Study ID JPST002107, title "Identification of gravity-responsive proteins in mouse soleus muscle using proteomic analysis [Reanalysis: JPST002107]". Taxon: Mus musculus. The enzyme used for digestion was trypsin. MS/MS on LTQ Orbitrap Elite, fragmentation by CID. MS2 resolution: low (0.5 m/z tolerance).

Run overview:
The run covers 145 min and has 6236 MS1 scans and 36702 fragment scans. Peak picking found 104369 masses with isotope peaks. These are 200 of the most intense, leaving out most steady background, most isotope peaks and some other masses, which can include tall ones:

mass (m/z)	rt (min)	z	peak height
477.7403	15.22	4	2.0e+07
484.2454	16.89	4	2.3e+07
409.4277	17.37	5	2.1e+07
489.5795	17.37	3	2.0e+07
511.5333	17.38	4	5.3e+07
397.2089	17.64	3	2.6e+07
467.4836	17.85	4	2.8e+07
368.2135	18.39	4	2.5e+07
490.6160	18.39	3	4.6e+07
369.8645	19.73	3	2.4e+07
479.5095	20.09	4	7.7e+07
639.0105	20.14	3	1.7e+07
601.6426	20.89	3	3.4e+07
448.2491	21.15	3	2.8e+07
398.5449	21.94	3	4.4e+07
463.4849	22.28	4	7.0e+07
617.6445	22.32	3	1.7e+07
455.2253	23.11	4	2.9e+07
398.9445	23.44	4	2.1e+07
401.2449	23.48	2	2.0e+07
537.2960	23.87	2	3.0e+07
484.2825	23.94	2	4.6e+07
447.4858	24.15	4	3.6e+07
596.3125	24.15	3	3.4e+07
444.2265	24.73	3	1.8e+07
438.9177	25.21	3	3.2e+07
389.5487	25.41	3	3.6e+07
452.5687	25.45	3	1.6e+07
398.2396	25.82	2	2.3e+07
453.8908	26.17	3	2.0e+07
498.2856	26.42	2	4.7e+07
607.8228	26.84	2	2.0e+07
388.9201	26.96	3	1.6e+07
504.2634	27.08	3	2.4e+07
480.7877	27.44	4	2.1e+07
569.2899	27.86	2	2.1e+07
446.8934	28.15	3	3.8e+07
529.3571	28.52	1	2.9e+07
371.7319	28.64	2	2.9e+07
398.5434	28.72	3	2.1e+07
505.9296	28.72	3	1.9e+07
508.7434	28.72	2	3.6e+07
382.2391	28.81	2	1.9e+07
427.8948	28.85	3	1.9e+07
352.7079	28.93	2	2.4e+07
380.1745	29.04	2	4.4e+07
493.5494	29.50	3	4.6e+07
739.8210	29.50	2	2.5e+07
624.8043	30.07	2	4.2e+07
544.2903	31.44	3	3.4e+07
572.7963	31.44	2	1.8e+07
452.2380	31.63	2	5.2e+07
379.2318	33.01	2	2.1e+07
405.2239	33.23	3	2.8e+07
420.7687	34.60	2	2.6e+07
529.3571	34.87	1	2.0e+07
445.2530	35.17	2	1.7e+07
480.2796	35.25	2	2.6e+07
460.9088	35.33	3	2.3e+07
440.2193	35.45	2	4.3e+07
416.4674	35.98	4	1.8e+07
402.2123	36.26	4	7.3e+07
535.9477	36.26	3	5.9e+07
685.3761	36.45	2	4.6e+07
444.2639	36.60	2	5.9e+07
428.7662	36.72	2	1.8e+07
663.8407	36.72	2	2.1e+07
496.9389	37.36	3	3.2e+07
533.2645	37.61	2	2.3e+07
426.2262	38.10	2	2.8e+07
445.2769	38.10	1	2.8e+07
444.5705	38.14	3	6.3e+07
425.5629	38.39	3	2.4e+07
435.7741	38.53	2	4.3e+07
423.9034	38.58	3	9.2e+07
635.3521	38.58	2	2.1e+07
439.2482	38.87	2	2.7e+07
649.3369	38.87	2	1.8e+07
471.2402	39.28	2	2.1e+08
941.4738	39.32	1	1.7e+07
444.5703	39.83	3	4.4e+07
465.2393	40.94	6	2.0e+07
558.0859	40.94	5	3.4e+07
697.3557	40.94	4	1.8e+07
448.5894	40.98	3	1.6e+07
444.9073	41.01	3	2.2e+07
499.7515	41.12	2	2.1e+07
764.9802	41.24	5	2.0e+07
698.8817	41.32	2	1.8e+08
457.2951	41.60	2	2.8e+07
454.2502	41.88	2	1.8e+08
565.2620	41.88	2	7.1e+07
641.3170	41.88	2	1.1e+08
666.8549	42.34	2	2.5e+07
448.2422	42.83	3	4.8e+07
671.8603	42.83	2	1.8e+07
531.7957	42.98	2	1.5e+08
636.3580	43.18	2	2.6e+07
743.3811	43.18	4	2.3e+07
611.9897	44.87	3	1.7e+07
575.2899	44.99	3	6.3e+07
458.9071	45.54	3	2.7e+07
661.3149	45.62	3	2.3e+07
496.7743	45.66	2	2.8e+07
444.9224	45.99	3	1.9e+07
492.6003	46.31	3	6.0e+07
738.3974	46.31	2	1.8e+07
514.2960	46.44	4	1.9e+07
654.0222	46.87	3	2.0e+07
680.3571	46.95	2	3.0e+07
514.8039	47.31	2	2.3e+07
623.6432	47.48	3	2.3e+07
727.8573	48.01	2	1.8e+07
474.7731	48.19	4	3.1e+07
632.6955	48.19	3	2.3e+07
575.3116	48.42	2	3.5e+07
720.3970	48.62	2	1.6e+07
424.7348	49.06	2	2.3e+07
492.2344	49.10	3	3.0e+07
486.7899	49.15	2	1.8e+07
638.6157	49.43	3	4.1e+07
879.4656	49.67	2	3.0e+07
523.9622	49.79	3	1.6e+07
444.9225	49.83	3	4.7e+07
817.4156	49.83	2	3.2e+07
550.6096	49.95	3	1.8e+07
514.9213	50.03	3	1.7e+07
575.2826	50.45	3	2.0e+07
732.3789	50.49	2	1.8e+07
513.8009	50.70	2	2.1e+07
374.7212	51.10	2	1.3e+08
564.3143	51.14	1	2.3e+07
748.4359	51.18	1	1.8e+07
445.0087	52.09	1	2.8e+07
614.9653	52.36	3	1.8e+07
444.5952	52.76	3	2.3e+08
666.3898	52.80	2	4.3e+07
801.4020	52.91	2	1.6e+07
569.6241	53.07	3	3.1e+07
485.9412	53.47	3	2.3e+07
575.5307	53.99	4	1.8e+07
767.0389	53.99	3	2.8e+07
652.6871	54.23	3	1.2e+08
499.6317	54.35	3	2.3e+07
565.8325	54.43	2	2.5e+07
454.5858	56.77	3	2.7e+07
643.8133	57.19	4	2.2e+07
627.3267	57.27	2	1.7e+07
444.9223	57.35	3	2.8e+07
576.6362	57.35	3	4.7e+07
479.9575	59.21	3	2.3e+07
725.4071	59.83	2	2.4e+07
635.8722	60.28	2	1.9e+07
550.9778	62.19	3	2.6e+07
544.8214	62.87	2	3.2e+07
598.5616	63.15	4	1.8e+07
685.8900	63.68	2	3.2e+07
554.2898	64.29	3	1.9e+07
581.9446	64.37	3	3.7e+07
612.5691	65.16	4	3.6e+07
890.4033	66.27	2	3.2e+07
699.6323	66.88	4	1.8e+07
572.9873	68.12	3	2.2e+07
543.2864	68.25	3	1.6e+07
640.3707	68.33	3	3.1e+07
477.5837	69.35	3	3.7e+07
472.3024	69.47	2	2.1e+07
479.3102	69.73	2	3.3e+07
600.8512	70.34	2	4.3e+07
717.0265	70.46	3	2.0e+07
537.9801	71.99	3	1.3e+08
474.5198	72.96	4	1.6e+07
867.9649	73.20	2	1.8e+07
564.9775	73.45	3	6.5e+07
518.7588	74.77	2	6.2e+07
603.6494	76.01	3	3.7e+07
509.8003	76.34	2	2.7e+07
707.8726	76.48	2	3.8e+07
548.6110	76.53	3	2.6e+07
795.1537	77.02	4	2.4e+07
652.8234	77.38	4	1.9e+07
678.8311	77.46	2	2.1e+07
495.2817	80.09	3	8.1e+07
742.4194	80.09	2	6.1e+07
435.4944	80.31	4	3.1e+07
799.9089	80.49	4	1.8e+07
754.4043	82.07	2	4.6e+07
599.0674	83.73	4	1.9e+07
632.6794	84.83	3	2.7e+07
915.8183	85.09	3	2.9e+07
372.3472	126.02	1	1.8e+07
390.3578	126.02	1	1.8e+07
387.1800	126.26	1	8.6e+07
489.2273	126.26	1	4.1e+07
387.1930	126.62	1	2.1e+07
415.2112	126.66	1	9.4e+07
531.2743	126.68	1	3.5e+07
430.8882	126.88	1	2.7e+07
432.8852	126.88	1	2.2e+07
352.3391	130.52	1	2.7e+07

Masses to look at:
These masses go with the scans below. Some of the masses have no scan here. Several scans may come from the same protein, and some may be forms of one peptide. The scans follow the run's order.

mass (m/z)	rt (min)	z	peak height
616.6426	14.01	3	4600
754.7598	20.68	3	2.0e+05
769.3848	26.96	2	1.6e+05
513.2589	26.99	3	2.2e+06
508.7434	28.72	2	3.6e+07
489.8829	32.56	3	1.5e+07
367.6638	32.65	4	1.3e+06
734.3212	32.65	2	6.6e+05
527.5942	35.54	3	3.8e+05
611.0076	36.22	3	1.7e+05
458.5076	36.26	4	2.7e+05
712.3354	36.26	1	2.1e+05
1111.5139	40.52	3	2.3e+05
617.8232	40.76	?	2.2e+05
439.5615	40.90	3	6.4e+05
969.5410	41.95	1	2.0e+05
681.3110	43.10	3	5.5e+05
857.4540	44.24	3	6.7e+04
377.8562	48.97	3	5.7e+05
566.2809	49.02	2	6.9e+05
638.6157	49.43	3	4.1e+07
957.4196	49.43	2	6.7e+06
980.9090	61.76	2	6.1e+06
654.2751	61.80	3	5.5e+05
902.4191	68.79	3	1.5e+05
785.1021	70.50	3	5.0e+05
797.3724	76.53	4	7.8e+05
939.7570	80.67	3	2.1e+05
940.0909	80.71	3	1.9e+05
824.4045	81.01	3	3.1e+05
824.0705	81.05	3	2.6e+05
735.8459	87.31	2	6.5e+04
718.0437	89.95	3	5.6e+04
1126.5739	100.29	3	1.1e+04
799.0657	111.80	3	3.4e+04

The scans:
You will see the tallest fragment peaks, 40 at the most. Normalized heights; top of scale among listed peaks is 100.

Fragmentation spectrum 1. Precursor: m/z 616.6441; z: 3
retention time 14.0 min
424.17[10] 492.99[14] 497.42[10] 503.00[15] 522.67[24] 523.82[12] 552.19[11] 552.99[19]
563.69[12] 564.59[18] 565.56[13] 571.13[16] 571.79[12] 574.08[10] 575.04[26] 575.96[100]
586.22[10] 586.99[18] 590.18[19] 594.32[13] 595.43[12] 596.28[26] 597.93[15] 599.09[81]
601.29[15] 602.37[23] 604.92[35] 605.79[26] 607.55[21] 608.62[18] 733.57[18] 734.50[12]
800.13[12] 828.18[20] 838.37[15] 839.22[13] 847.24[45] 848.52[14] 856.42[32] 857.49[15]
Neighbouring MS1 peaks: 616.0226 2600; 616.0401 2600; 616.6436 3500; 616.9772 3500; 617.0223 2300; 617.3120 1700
Best hit: no reliable match

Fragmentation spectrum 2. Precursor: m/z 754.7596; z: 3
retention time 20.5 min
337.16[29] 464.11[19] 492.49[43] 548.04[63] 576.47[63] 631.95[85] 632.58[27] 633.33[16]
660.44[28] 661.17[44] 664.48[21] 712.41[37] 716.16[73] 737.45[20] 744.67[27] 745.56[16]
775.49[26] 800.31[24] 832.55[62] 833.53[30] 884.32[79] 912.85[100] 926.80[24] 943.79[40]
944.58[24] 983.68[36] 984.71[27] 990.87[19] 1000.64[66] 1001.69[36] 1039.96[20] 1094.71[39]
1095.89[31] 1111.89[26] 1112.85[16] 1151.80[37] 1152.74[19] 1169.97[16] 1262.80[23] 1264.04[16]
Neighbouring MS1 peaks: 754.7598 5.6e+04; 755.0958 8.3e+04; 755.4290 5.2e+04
Best hit: no peptide assigned

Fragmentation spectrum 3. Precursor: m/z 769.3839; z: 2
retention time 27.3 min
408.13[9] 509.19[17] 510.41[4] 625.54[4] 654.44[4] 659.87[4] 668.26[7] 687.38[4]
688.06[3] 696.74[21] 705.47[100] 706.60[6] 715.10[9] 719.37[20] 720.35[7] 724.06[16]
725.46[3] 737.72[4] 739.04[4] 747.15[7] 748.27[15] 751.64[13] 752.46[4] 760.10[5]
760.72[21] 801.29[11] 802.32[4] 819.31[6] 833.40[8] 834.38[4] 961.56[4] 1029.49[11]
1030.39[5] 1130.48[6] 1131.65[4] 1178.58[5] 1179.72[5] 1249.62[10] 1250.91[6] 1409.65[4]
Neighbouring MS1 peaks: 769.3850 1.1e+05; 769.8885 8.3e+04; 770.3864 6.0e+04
Best hit: KC[+57.0215]AGC[+57.0215]KNPITGFGK 0.99
From: Four and a half LIM domains protein 1 (Fhl1, P97447)
Ion assignments:
- y4, 408.13
- y5, 509.19
- y13²⁺, 705.47
- y7, 719.37
- y7+i, 720.35
- b7-H2O, 801.29
- b7, 819.31
- y8, 833.40
- y8+i, 834.38
- y9, 961.56
- b9, 1029.49
- b9+i, 1030.39
- b10, 1130.48
- b10+i, 1131.65
- y11, 1178.58
- y12, 1249.62
- y13, 1409.65

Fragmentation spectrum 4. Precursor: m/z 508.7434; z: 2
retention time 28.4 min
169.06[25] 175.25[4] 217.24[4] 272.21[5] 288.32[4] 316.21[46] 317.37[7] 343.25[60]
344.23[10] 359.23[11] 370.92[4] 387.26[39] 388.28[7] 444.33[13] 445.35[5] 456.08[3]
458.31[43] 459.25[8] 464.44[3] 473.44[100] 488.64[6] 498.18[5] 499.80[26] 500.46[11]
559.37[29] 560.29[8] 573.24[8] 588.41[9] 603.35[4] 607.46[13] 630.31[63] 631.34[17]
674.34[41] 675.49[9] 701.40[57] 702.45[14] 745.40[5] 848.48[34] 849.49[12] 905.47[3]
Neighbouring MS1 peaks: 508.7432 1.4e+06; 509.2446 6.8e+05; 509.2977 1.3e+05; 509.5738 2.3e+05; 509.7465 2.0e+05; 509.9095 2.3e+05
Best hit: unknown

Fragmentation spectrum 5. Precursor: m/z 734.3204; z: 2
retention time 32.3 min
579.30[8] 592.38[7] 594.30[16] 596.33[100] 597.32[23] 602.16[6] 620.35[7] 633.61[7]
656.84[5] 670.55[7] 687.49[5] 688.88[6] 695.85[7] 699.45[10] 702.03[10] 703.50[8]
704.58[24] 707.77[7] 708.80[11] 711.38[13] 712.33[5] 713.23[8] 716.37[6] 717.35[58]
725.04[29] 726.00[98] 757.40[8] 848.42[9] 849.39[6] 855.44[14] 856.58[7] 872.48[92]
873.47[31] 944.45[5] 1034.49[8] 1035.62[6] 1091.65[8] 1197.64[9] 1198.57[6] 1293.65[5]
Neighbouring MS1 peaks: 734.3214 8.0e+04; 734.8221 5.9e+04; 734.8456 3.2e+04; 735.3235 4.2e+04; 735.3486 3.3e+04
Best hit: NRYWHDNC[+57.0215]FR 0.99
From: Four and a half LIM domains protein 1 (Fhl1, P97447)
Ion assignments:
- y4-NH3, 579.30
- a4, 592.38
- y4, 596.33
- y4+i, 597.32
- b4, 620.35
- y5, 711.38
- y5+i, 712.33
- b5, 757.40
- y6, 848.42
- y6+i, 849.39
- b6-NH3, 855.44
- b6-NH3+i, 856.58
- b6, 872.48
- b6+i, 873.47
- y7, 1034.49
- y7+i, 1035.62
- y8, 1197.64
- y8+i, 1198.57
- b9, 1293.65

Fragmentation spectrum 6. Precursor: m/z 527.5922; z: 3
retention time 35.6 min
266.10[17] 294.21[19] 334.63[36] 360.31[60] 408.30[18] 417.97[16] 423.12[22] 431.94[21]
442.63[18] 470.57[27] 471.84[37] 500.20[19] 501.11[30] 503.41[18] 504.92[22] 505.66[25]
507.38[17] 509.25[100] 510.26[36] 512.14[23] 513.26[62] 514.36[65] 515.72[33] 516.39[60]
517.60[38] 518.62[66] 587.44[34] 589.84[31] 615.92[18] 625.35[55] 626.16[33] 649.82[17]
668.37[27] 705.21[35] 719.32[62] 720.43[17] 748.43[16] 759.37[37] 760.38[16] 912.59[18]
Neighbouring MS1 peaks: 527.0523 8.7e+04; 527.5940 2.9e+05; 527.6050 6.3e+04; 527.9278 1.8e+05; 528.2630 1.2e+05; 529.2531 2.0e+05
Compared with scan 3, the neutral mass is about 43.00 Da heavier. The peaks in common include scan 3's y4, y5, y7 and y13²⁺.
Best hit: K[+43.0058]C[+57.0215]AGC[+57.0215]KNPITGFGK 0.75; [+43.0058]-KC[+57.0215]AGC[+57.0215]KNPITGFGK 0.10
Same sequence; the site is what is uncertain.
From: Four and a half LIM domains protein 1 (Fhl1, P97447)
Ion assignments under the best match:
- y7²⁺, 360.31
- y4, 408.30
- b7²⁺, 431.94
- y5, 509.25
- y5+i, 510.26
- b10²⁺, 587.44
- y11²⁺, 589.84
- b11²⁺, 615.92
- y12²⁺, 625.35
- y13²⁺, 705.21
- y7, 719.32
- y7+i, 720.43
- b6, 748.43

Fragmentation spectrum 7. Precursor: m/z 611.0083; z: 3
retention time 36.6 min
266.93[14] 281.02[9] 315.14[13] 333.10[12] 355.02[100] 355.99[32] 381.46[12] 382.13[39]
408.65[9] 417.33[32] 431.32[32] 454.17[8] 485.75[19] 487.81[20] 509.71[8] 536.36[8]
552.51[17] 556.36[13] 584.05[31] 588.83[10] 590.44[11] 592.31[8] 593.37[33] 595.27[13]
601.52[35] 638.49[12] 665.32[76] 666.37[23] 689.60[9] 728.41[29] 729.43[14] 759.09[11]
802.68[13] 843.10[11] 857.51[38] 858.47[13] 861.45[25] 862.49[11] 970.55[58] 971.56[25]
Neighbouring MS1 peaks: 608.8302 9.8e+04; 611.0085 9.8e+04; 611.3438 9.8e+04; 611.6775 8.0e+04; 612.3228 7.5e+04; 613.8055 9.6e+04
Best hit: ARPEPNPVIEGDLKPAK 0.99
From: NADH dehydrogenase [ubiquinone] 1 alpha subcomplex subunit 8 (Ndufa8, Q9DCJ5)
Ion assignments:
- y3, 315.14
- b6²⁺, 333.10
- b7²⁺, 382.13
- b8²⁺, 431.32
- b4, 454.17
- y9²⁺, 485.75
- b9²⁺, 487.81
- b10²⁺, 552.51
- y5, 556.36
- y11²⁺, 584.05
- b12²⁺, 638.49
- b6, 665.32
- b6+i, 666.37
- y13²⁺, 689.60
- y7, 728.41
- y7+i, 729.43
- b14²⁺, 759.09
- y15²⁺, 802.68
- b16²⁺, 843.10
- y8, 857.51
- y8+i, 858.47
- b8, 861.45
- b8+i, 862.49
- y9, 970.55
- y9+i, 971.56

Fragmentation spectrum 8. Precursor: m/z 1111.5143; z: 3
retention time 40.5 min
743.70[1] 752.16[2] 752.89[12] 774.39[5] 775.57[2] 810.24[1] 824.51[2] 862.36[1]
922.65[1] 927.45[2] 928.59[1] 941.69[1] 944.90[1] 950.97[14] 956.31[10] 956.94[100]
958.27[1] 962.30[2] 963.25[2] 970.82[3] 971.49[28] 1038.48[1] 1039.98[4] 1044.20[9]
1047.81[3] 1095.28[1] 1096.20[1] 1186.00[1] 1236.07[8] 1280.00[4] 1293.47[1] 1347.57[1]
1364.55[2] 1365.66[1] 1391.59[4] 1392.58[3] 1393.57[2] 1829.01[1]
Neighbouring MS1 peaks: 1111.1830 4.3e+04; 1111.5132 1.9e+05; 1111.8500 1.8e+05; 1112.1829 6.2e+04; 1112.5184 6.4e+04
Best hit: SDFDPGQDTYQHPPKDSSGQ[+0.9840]RVDVSPTSQR 0.65; SDFDPGQDTYQHPPKDSSGQRVDVSPTSQR picked at isotope +1 0.10; SDFDPGQDTYQHPPKDSSGQRVDVSPTSQ[+0.9840]R 0.05; another sequence or form 0.20
From: Aconitate hydratase, mitochondrial (Aco2, Q99KI0), if the peptide is right
Ion assignments under the best match:
- y14²⁺, 752.89
- y7, 774.39
- y7+i, 775.57
- y22³⁺, 824.51
- y26-H2O³⁺, 950.97
- y26³⁺, 956.94
- y18²⁺ or y9-NH3, 971.49
- y19²⁺, 1039.98
- y28³⁺, 1044.20
- y22²⁺, 1236.07
- b23²⁺, 1280.00
- b12, 1391.59
- b12+i, 1392.58

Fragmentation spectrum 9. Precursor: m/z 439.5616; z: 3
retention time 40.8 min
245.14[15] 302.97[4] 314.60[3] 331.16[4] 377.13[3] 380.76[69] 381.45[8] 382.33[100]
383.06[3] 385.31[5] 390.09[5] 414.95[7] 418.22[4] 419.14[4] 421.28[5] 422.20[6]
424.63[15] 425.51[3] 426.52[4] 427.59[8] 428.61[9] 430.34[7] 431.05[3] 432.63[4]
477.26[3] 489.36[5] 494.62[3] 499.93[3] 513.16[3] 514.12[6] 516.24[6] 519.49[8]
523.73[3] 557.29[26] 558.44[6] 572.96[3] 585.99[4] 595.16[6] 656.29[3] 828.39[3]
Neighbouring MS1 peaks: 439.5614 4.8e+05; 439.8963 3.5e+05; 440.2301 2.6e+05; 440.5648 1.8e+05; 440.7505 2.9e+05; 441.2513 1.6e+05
Best hit: [+57.0215]-DLRDVGDWRK 0.75; D[+57.0215]LRDVGDWRK 0.10
Same sequence; the site is what is uncertain.
From: Troponin I, fast skeletal muscle (Tnni2, P13412)
Ion assignments under the best match:
- y3²⁺, 245.14
- y5²⁺, 331.16
- y6²⁺, 380.76
- y9³⁺, 382.33
- y3, 489.36
- y8²⁺, 516.24
- b4, 557.29
- b4+i, 558.44
- y9²⁺, 572.96
- b9²⁺, 585.99
- b5, 656.29
- b7, 828.39

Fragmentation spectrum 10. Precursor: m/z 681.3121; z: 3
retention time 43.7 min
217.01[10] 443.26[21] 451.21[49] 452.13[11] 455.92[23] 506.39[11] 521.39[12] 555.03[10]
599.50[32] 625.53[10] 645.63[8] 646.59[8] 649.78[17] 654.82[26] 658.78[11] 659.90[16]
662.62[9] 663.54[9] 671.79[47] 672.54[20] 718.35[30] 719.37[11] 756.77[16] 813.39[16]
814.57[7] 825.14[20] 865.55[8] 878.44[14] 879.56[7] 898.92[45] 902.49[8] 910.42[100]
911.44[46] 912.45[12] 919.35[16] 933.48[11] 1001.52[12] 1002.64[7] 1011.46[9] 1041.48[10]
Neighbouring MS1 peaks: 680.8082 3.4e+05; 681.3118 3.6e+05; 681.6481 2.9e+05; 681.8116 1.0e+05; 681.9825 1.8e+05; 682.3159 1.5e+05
Best hit: FVFHNEQVYC[+57.0215]PDC[+57.0215]AKK 0.99
From: Four and a half LIM domains protein 1 (Fhl1, P97447)
Ion assignments:
- y4, 506.39
- y8²⁺, 521.39
- y14³⁺, 599.50
- b5, 645.63
- y6, 718.35
- y6+i, 719.37
- y12²⁺, 756.77
- y13²⁺, 825.14
- y7, 878.44
- y7+i, 879.56
- b7, 902.49
- b8, 1001.52
- b8+i, 1002.64
- y8, 1041.48

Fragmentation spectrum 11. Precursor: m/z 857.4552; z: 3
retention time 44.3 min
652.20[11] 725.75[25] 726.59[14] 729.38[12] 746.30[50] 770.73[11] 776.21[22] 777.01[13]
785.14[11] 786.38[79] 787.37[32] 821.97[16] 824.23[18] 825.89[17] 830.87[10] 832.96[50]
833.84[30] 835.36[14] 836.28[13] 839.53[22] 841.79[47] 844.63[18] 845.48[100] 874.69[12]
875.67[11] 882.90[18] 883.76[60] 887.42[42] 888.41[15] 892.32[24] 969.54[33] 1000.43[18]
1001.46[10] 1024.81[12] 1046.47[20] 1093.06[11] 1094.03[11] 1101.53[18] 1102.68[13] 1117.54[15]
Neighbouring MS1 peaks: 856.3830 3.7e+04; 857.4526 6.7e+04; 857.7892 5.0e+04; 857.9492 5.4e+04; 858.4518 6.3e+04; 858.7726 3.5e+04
Best hit: QALAHGLKC[+57.0215]KSQFTITPGSEQIR 0.90
From: Aconitate hydratase, mitochondrial (Aco2, Q99KI0)
Ion assignments:
- y7, 786.38
- y7+i, 787.37
- y8, 887.42
- y8+i, 888.41
- y9, 1000.43
- y9+i, 1001.46
- y19²⁺, 1094.03
- y10, 1101.53
- y10+i, 1102.68

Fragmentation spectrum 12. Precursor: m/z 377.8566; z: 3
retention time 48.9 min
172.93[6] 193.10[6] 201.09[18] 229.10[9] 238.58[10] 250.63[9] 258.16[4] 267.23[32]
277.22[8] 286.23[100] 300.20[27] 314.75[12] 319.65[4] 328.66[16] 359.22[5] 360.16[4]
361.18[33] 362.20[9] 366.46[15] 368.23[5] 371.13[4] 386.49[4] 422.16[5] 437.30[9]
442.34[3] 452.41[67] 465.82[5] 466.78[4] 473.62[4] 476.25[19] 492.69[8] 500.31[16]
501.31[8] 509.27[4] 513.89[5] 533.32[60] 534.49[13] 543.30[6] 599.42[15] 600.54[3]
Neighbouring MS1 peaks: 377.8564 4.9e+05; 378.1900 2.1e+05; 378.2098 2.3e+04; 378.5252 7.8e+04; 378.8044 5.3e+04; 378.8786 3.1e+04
Best hit: DLRDVGDWR 0.99
From: Troponin I, fast skeletal muscle (Tnni2, P13412)
Ion assignments:
- a2, 201.09
- b2, 229.10
- b4²⁺, 250.63
- y4²⁺, 267.23
- b5²⁺, 300.20
- b6²⁺, 328.66
- y2, 361.18
- y2+i, 362.20
- b3-NH3, 368.23
- y7²⁺, 452.41
- y3, 476.25
- b4, 500.31
- y4, 533.32
- y4+i, 534.49
- b5, 599.42
- b5+i, 600.54

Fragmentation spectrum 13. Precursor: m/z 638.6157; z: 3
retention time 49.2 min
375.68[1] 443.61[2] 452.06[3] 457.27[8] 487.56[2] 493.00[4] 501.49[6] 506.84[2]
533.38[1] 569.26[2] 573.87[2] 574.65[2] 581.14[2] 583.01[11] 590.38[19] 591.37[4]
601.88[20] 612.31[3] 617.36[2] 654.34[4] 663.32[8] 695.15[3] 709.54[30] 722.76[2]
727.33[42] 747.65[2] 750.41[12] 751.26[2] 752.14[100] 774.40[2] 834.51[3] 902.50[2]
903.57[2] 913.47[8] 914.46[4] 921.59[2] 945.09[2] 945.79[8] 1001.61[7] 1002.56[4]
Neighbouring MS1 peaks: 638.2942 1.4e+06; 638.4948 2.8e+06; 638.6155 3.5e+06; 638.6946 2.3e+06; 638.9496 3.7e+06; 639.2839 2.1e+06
Against scan 10, this peptide measures about 128.09 Da lighter. Recurring here: that scan's b7 and b8. Moved by the same mass, divided by the ion's charge: scan 10's y6 to 590.38 (y5 here), y7 to 750.41 (y6 here), y8 to 913.47 (y7 here), y8²⁺ to 457.27 (y7²⁺ here).
Best hit: FVFHNEQVYC[+57.0215]PDC[+57.0215]AK 0.99
From: Four and a half LIM domains protein 1 (Fhl1, P97447)
Ion assignments:
- b7²⁺, 452.06
- y7²⁺, 457.27
- b8²⁺, 501.49
- b9²⁺, 583.01
- y5, 590.38
- y5+i, 591.37
- y6, 750.41
- y6+i, 751.26
- y12-H2O²⁺, 752.14
- b6, 774.40
- y13²⁺, 834.51
- b7, 902.50
- y7, 913.47
- y7+i, 914.46
- b8, 1001.61
- b8+i, 1002.56

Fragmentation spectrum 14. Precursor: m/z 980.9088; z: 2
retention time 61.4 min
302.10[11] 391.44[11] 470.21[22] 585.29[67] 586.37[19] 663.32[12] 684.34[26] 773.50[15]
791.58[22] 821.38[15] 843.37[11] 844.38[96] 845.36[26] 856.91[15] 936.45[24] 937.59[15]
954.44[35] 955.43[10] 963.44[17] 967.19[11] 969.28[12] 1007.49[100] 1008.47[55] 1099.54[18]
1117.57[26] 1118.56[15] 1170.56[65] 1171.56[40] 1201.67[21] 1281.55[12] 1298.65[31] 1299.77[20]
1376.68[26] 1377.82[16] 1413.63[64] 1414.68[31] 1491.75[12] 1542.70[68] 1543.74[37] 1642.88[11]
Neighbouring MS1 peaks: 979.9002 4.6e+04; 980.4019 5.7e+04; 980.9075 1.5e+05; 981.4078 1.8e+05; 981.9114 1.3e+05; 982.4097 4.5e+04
Best hit: FTAVEDQYYC[+57.0215]VDC[+57.0215]YK 0.99
From: Four and a half LIM domains protein 1 (Fhl1, P97447)
Ion assignments:
- b3-H2O, 302.10
- a4, 391.44
- y3, 470.21
- y4, 585.29
- y4+i, 586.37
- b6, 663.32
- y5, 684.34
- b7-H2O, 773.50
- b7, 791.58
- y12²⁺, 821.38
- y6, 844.38
- y6+i, 845.36
- y13²⁺, 856.91
- b8-H2O, 936.45
- b8-H2O+i, 937.59
- b8, 954.44
- b8+i, 955.43
- y7, 1007.49
- y7+i, 1008.47
- b9-H2O, 1099.54
- b9, 1117.57
- b9+i, 1118.56
- y8, 1170.56
- y8+i, 1171.56
- y9-NH3, 1281.55
- y9, 1298.65
- y9+i, 1299.77
- b11, 1376.68
- b11+i, 1377.82
- y10, 1413.63
- y10+i, 1414.68
- b12, 1491.75
- y11, 1542.70
- y11+i, 1543.74

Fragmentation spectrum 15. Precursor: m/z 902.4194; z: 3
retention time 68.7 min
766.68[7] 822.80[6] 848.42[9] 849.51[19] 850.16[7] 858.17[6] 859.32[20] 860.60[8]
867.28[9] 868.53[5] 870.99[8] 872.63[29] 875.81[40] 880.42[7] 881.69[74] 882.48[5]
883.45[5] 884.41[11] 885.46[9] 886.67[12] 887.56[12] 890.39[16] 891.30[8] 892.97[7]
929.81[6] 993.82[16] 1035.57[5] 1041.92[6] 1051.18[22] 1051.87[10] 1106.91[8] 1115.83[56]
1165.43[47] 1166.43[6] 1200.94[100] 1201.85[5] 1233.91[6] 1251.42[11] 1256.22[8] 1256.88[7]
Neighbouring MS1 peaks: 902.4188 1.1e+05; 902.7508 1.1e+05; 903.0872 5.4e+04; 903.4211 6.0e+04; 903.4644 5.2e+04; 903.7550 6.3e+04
Best hit: [+57.0215]-FTAVEDQYYC[+57.0215]VDC[+57.0215]YKNFVAKK 0.30; another sequence or form 0.70
From: Four and a half LIM domains protein 1 (Fhl1, P97447), if the peptide is right
Ion assignments:
- b7, 848.42
- y15²⁺, 993.82
- y16²⁺, 1051.18
- y17²⁺, 1115.83
- y18²⁺, 1165.43
- y19²⁺, 1200.94
- y20²⁺, 1251.42

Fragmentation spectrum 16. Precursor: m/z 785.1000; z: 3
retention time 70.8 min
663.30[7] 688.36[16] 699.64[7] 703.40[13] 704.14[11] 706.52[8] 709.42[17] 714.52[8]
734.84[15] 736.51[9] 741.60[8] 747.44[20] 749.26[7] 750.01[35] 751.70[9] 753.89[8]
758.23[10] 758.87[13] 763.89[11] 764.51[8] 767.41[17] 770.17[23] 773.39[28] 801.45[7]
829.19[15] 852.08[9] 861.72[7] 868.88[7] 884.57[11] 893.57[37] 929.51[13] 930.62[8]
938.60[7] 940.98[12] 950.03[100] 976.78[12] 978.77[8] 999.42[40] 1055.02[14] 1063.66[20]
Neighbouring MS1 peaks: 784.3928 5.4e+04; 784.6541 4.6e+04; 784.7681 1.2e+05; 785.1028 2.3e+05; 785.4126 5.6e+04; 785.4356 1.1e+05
Best hit: LNQVLEEEQ[+0.9840]KLVQLGQAEKR 0.70; LNQVLEEEQKLVQ[+0.9840]LGQAEKR 0.20
Same sequence; the site is what is uncertain.
From: Ubiquinone biosynthesis protein COQ9, mitochondrial (Coq9, Q8K1Z0)
Ion assignments under the best match:
- b11²⁺, 663.30
- y6, 688.36
- y13²⁺, 764.51
- y7, 801.45
- y14²⁺, 829.19
- y15²⁺, 893.57
- y8, 929.51
- y8+i, 930.62
- y16²⁺, 950.03
- y17²⁺, 999.42
- y18²⁺, 1063.66

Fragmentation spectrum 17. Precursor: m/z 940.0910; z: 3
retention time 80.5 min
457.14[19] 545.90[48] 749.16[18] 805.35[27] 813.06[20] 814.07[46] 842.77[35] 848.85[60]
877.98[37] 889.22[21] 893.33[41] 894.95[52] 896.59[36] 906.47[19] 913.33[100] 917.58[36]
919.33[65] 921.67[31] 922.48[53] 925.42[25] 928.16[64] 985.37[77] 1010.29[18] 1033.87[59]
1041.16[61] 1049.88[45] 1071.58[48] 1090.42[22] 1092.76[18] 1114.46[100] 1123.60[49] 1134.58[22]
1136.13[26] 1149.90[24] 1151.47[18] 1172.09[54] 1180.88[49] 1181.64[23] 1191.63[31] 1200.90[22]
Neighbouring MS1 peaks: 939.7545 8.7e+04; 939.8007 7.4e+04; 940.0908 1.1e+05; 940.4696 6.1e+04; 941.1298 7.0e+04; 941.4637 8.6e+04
Best hit: [+57.0215]-EEEFQEAIGKTYESLTETEGPDMK 0.35; another sequence or form 0.65
From: IQ and AAA domain-containing protein 1-like (Iqca1l, A6H690), if the peptide is right
Ion assignments:
- y8-NH3, 889.22
- y16²⁺, 893.33
- y8 or b15²⁺, 906.47
- y18²⁺, 985.37
- y19²⁺, 1049.88
- b9, 1090.42
- y20²⁺, 1114.46

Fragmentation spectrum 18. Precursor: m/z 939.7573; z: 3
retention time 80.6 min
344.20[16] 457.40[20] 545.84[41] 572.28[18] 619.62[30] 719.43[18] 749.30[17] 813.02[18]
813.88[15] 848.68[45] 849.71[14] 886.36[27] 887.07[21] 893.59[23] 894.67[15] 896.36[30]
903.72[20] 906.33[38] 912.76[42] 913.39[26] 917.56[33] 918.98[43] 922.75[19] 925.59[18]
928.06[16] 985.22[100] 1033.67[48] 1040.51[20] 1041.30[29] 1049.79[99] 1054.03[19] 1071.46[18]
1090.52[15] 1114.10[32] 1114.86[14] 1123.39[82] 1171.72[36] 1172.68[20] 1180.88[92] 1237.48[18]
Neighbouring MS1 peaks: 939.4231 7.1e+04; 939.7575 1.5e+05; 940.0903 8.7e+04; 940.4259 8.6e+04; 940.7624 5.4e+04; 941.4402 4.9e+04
Best hit: [+43.0058]-ADDLDFETGDAGASATFPMQC[+57.0215]SALRK 0.30; another sequence or form 0.70
From: Ptms protein (Ptms, Q66JR8), if the peptide is right
Ion assignments:
- y9²⁺, 545.84
- y10²⁺, 619.62
- y21³⁺ or y13²⁺, 749.30
- y15²⁺, 813.02
- y16²⁺, 848.68
- y17²⁺, 906.33
- b18²⁺, 912.76
- y18-H2O²⁺, 925.59
- y19²⁺, 985.22
- b20-H2O²⁺, 1033.67
- y20-H2O²⁺, 1040.51
- y20²⁺, 1049.79
- y9, 1090.52
- y21²⁺, 1123.39
- y22²⁺, 1180.88
- y10 or y23²⁺, 1237.48

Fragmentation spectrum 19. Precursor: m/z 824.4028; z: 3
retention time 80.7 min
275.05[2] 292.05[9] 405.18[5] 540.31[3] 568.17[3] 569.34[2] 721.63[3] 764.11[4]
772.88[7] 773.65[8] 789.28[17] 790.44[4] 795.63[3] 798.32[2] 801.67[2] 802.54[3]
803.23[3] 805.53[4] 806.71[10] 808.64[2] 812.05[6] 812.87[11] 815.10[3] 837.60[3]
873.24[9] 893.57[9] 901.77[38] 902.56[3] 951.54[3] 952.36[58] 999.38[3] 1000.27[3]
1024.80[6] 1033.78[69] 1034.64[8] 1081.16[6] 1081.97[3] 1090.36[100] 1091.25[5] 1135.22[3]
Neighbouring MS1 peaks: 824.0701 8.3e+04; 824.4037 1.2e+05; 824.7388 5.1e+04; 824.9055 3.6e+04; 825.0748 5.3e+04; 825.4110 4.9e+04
Best hit: YQLYTGAEPTTSEFTVLMHGPK picked at isotope +1 0.85; another sequence or form 0.15
From: Sarcalumenin (Srl, Q7TQ48)
Ion assignments:
- b2-NH3, 275.05
- b2, 292.05
- b3, 405.18
- a4, 540.31
- b4, 568.17
- y14²⁺, 772.88
- y15²⁺, 837.60
- y16²⁺, 873.24
- y17²⁺, 901.77
- b17²⁺, 951.54
- y18²⁺, 952.36
- y19²⁺, 1033.78
- y20²⁺, 1090.36

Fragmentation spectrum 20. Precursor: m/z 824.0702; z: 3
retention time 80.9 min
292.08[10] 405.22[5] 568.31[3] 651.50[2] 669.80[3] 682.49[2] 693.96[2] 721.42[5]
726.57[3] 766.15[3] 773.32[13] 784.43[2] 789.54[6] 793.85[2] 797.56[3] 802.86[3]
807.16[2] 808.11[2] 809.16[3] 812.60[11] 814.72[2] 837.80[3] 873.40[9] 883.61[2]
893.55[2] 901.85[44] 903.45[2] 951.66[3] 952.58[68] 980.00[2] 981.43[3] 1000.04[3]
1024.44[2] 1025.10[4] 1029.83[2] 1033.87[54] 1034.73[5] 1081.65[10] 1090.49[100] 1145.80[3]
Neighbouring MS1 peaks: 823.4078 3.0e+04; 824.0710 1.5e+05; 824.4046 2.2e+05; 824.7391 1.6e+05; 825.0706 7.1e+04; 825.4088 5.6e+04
Best hit: YQLYTGAEPTTSEFTVLMHGPK 0.90
From: Sarcalumenin (Srl, Q7TQ48)
Ion assignments:
- b2, 292.08
- b3, 405.22
- b4, 568.31
- b5-H2O, 651.50
- y6, 682.49
- b6, 726.57
- y14²⁺, 773.32
- b7, 797.56
- y15²⁺, 837.80
- y16²⁺, 873.40
- y17²⁺, 901.85
- b17²⁺, 951.66
- y19²⁺, 1033.87
- y20²⁺, 1090.49

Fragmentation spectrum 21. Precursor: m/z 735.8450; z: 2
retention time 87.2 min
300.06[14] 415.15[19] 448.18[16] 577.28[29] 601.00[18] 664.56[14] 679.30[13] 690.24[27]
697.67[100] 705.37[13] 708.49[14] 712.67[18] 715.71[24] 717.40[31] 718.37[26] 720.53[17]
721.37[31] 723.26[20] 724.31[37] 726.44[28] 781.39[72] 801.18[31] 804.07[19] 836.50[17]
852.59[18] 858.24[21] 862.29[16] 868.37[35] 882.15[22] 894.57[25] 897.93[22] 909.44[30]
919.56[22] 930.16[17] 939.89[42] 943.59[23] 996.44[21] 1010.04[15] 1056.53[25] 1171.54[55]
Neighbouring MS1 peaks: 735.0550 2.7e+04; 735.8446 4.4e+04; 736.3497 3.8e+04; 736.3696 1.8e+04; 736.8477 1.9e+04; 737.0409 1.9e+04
Best hit: LWDFQGFEC[+57.0215]IR 0.99
From: Platelet-activating factor acetylhydrolase IB subunit beta (Pafah1b1, P63005)
Ion assignments:
- b2, 300.06
- b3, 415.15
- y3, 448.18
- y4, 577.28
- y10²⁺, 679.30
- b5, 690.24
- y5, 724.31
- y6, 781.39
- b7, 894.57
- y7, 909.44
- y8, 1056.53
- y9, 1171.54

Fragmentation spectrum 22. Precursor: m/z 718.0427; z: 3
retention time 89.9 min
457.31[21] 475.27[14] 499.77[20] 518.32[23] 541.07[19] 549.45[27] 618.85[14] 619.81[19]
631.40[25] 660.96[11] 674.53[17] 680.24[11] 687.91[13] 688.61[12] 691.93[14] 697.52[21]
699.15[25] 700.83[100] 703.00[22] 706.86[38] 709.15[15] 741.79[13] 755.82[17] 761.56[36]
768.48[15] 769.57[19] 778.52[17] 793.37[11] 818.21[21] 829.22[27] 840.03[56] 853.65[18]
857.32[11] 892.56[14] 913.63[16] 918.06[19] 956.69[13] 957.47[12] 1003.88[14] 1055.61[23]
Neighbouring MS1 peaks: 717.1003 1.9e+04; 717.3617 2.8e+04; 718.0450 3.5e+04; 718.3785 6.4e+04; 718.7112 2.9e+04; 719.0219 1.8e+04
Best hit: [+43.0058]-RAKDINQEVYNFLATAGAK 0.65; RAK[+43.0058]DINQEVYNFLATAGAK 0.05; another sequence or form 0.30
Same sequence; the site is what is uncertain.
From: Aconitate hydratase, mitochondrial (Aco2, Q99KI0), if the peptide is right
Ion assignments under the best match:
- b8²⁺, 499.77
- y6, 518.32
- b9²⁺, 549.45
- y7, 631.40
- b11²⁺, 687.91
- y13²⁺, 706.86
- b12²⁺, 761.56
- y8, 778.52
- b13²⁺, 818.21
- b14²⁺, 853.65
- y9, 892.56
- b18²⁺, 1003.88
- y10, 1055.61

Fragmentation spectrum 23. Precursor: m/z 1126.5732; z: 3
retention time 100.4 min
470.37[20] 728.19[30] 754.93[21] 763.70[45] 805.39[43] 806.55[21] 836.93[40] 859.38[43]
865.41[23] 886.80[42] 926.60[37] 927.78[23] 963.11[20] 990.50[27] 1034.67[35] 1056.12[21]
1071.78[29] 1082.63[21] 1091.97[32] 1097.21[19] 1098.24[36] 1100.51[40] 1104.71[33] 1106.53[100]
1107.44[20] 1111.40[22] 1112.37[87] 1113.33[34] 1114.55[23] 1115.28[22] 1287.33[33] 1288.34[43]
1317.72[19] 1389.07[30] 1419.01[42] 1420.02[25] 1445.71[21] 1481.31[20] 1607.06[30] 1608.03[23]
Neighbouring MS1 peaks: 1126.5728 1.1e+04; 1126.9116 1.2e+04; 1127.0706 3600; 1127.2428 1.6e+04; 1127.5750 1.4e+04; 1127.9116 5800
Best hit: NFTGRNDANPETHAFVTSPEIVTALAIAGTLK + a sodium ion in place of a proton (+21.982 Da) (site open) 0.40; another sequence or form 0.60
From: Aconitate hydratase, mitochondrial (Aco2, Q99KI0), if the peptide is right
Ion assignments:
- b13²⁺, 728.19
- b14²⁺, 763.70
- b7, 805.39
- b7+i, 806.55
- b15²⁺, 836.93
- b16²⁺, 886.80
- b26³⁺ or y18²⁺, 926.60
- b9, 990.50
- b20²⁺, 1104.71
- y25²⁺, 1287.33
- b12, 1317.72
- b26²⁺, 1389.07
- y14, 1419.01
- y14+i, 1420.02
- b27²⁺, 1445.71
- y16, 1607.06
- y16+i, 1608.03

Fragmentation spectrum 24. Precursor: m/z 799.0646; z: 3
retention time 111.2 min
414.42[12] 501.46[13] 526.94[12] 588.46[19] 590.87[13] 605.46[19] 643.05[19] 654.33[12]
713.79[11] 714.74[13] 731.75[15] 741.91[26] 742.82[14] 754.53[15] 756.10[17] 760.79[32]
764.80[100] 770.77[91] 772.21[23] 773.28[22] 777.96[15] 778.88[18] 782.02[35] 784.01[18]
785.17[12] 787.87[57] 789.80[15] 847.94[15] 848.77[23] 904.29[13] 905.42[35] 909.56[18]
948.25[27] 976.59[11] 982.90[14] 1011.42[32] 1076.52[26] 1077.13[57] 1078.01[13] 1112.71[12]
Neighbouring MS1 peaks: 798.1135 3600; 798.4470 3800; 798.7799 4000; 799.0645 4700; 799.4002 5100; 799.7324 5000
Best hit: VAMQDATAQMAM[+57.0215]LQFISSGLPK 0.15; [+57.0215]-VAMQDATAQMAMLQFISSGLPK 0.10; VAMQDATAQM[+57.0215]AMLQFISSGLPK 0.05; another sequence or form 0.70
Same sequence; the site is what is uncertain.
From: Aconitate hydratase, mitochondrial (Aco2, Q99KI0), if the peptide is right
Ion assignments under the best match:
- y4, 414.42
- y5, 501.46
- y6, 588.46
- b15²⁺, 847.94
- y8, 848.77
- b17²⁺, 948.25
- y9, 976.59
- b19-H2O²⁺, 1011.42
- b20²⁺, 1076.52

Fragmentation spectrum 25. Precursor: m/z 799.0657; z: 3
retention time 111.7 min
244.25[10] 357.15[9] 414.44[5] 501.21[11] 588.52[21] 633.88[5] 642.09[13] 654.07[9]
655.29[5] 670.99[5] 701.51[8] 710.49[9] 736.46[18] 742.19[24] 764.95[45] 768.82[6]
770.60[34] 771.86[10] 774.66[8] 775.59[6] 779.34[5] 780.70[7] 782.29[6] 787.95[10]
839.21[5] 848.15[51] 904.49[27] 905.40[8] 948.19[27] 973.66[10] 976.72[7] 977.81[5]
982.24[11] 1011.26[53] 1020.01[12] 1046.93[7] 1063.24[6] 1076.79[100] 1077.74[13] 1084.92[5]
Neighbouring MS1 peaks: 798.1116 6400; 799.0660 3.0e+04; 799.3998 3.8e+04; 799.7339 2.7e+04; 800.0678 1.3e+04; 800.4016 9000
Best hit: [+57.0215]-VAMQDATAQMAMLQFISSGLPK 0.30; VAMQDATAQMAM[+57.0215]LQFISSGLPK 0.15; VAMQD[+57.0215]ATAQMAMLQFISSGLPK 0.05; VAM[+57.0215]QDATAQMAMLQFISSGLPK 0.05; another sequence or form 0.45
Same sequence; the site is what is uncertain.
From: Aconitate hydratase, mitochondrial (Aco2, Q99KI0), if the peptide is right
Ion assignments under the best match:
- y2, 244.25
- y3, 357.15
- y4, 414.44
- y5, 501.21
- y6 or b11²⁺, 588.52
- b12²⁺, 654.07
- y7, 701.51
- b13²⁺, 710.49
- b15²⁺, 848.15
- b16²⁺, 904.49
- b17²⁺, 948.19
- b9, 973.66
- y9, 976.72
- y9+i, 977.81
- b19-H2O²⁺, 1011.26
- b19²⁺, 1020.01
- b20²⁺, 1076.79
- y20²⁺, 1084.92

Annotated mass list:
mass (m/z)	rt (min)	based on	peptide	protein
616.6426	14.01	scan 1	unknown	-
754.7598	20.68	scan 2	unknown	-
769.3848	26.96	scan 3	KC[+57.0215]AGC[+57.0215]KNPITGFGK	Fhl1
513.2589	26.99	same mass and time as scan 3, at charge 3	KC[+57.0215]AGC[+57.0215]KNPITGFGK	Fhl1
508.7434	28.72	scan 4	unknown	-
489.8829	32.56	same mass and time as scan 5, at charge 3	NRYWHDNC[+57.0215]FR	Fhl1
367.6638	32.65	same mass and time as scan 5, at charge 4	NRYWHDNC[+57.0215]FR	Fhl1
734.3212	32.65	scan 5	NRYWHDNC[+57.0215]FR	Fhl1
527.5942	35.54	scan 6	K[+43.0058]C[+57.0215]AGC[+57.0215]KNPITGFGK (site uncertain)	Fhl1
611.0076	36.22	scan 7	ARPEPNPVIEGDLKPAK	Ndufa8
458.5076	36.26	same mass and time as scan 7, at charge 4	ARPEPNPVIEGDLKPAK	Ndufa8
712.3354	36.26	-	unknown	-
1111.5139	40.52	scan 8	SDFDPGQDTYQHPPKDSSGQ[+0.9840]RVDVSPTSQR (uncertain)	Aco2, if the peptide is right
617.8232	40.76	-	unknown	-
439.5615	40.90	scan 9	[+57.0215]-DLRDVGDWRK (site uncertain)	Tnni2
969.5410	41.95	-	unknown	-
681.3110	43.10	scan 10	FVFHNEQVYC[+57.0215]PDC[+57.0215]AKK	Fhl1
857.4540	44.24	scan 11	QALAHGLKC[+57.0215]KSQFTITPGSEQIR	Aco2
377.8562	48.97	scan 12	DLRDVGDWR	Tnni2
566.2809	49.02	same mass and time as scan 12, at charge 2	DLRDVGDWR	Tnni2
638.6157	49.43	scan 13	FVFHNEQVYC[+57.0215]PDC[+57.0215]AK	Fhl1
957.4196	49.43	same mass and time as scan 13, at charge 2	FVFHNEQVYC[+57.0215]PDC[+57.0215]AK	Fhl1
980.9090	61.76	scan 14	FTAVEDQYYC[+57.0215]VDC[+57.0215]YK	Fhl1
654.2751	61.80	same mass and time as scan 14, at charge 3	FTAVEDQYYC[+57.0215]VDC[+57.0215]YK	Fhl1
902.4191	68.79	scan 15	[+57.0215]-FTAVEDQYYC[+57.0215]VDC[+57.0215]YKNFVAKK (only a guess)	Fhl1, if the peptide is right
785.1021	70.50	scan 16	LNQVLEEEQ[+0.9840]KLVQLGQAEKR (site uncertain)	Coq9
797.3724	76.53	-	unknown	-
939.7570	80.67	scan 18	[+43.0058]-ADDLDFETGDAGASATFPMQC[+57.0215]SALRK (only a guess)	Ptms, if the peptide is right
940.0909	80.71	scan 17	[+57.0215]-EEEFQEAIGKTYESLTETEGPDMK (only a guess)	Iqca1l, if the peptide is right
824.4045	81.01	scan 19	YQLYTGAEPTTSEFTVLMHGPK picked at isotope +1	Srl
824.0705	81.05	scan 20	YQLYTGAEPTTSEFTVLMHGPK	Srl
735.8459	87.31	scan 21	LWDFQGFEC[+57.0215]IR	Pafah1b1
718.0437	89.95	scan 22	[+43.0058]-RAKDINQEVYNFLATAGAK (uncertain)	Aco2, if the peptide is right
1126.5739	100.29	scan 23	NFTGRNDANPETHAFVTSPEIVTALAIAGTLK + a sodium ion in place of a proton (+21.982 Da) (site open) (only a guess)	Aco2, if the peptide is right
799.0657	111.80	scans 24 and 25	[+57.0215]-VAMQDATAQMAMLQFISSGLPK (only a guess)	Aco2, if the peptide is right

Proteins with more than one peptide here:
- Scans 3, 5, 6, 10, 13 and 14: 5 peptides of Four and a half LIM domains protein 1 (Fhl1, P97447). These scans cover residues 58-67, 200-214, 220-233 and 264-279 of its 280 residues. Scan 15 may belong here too.
- Scans 9 and 12: 2 peptides of Troponin I, fast skeletal muscle (Tnni2, P13412). These scans cover residues 154-163 of its 182 residues.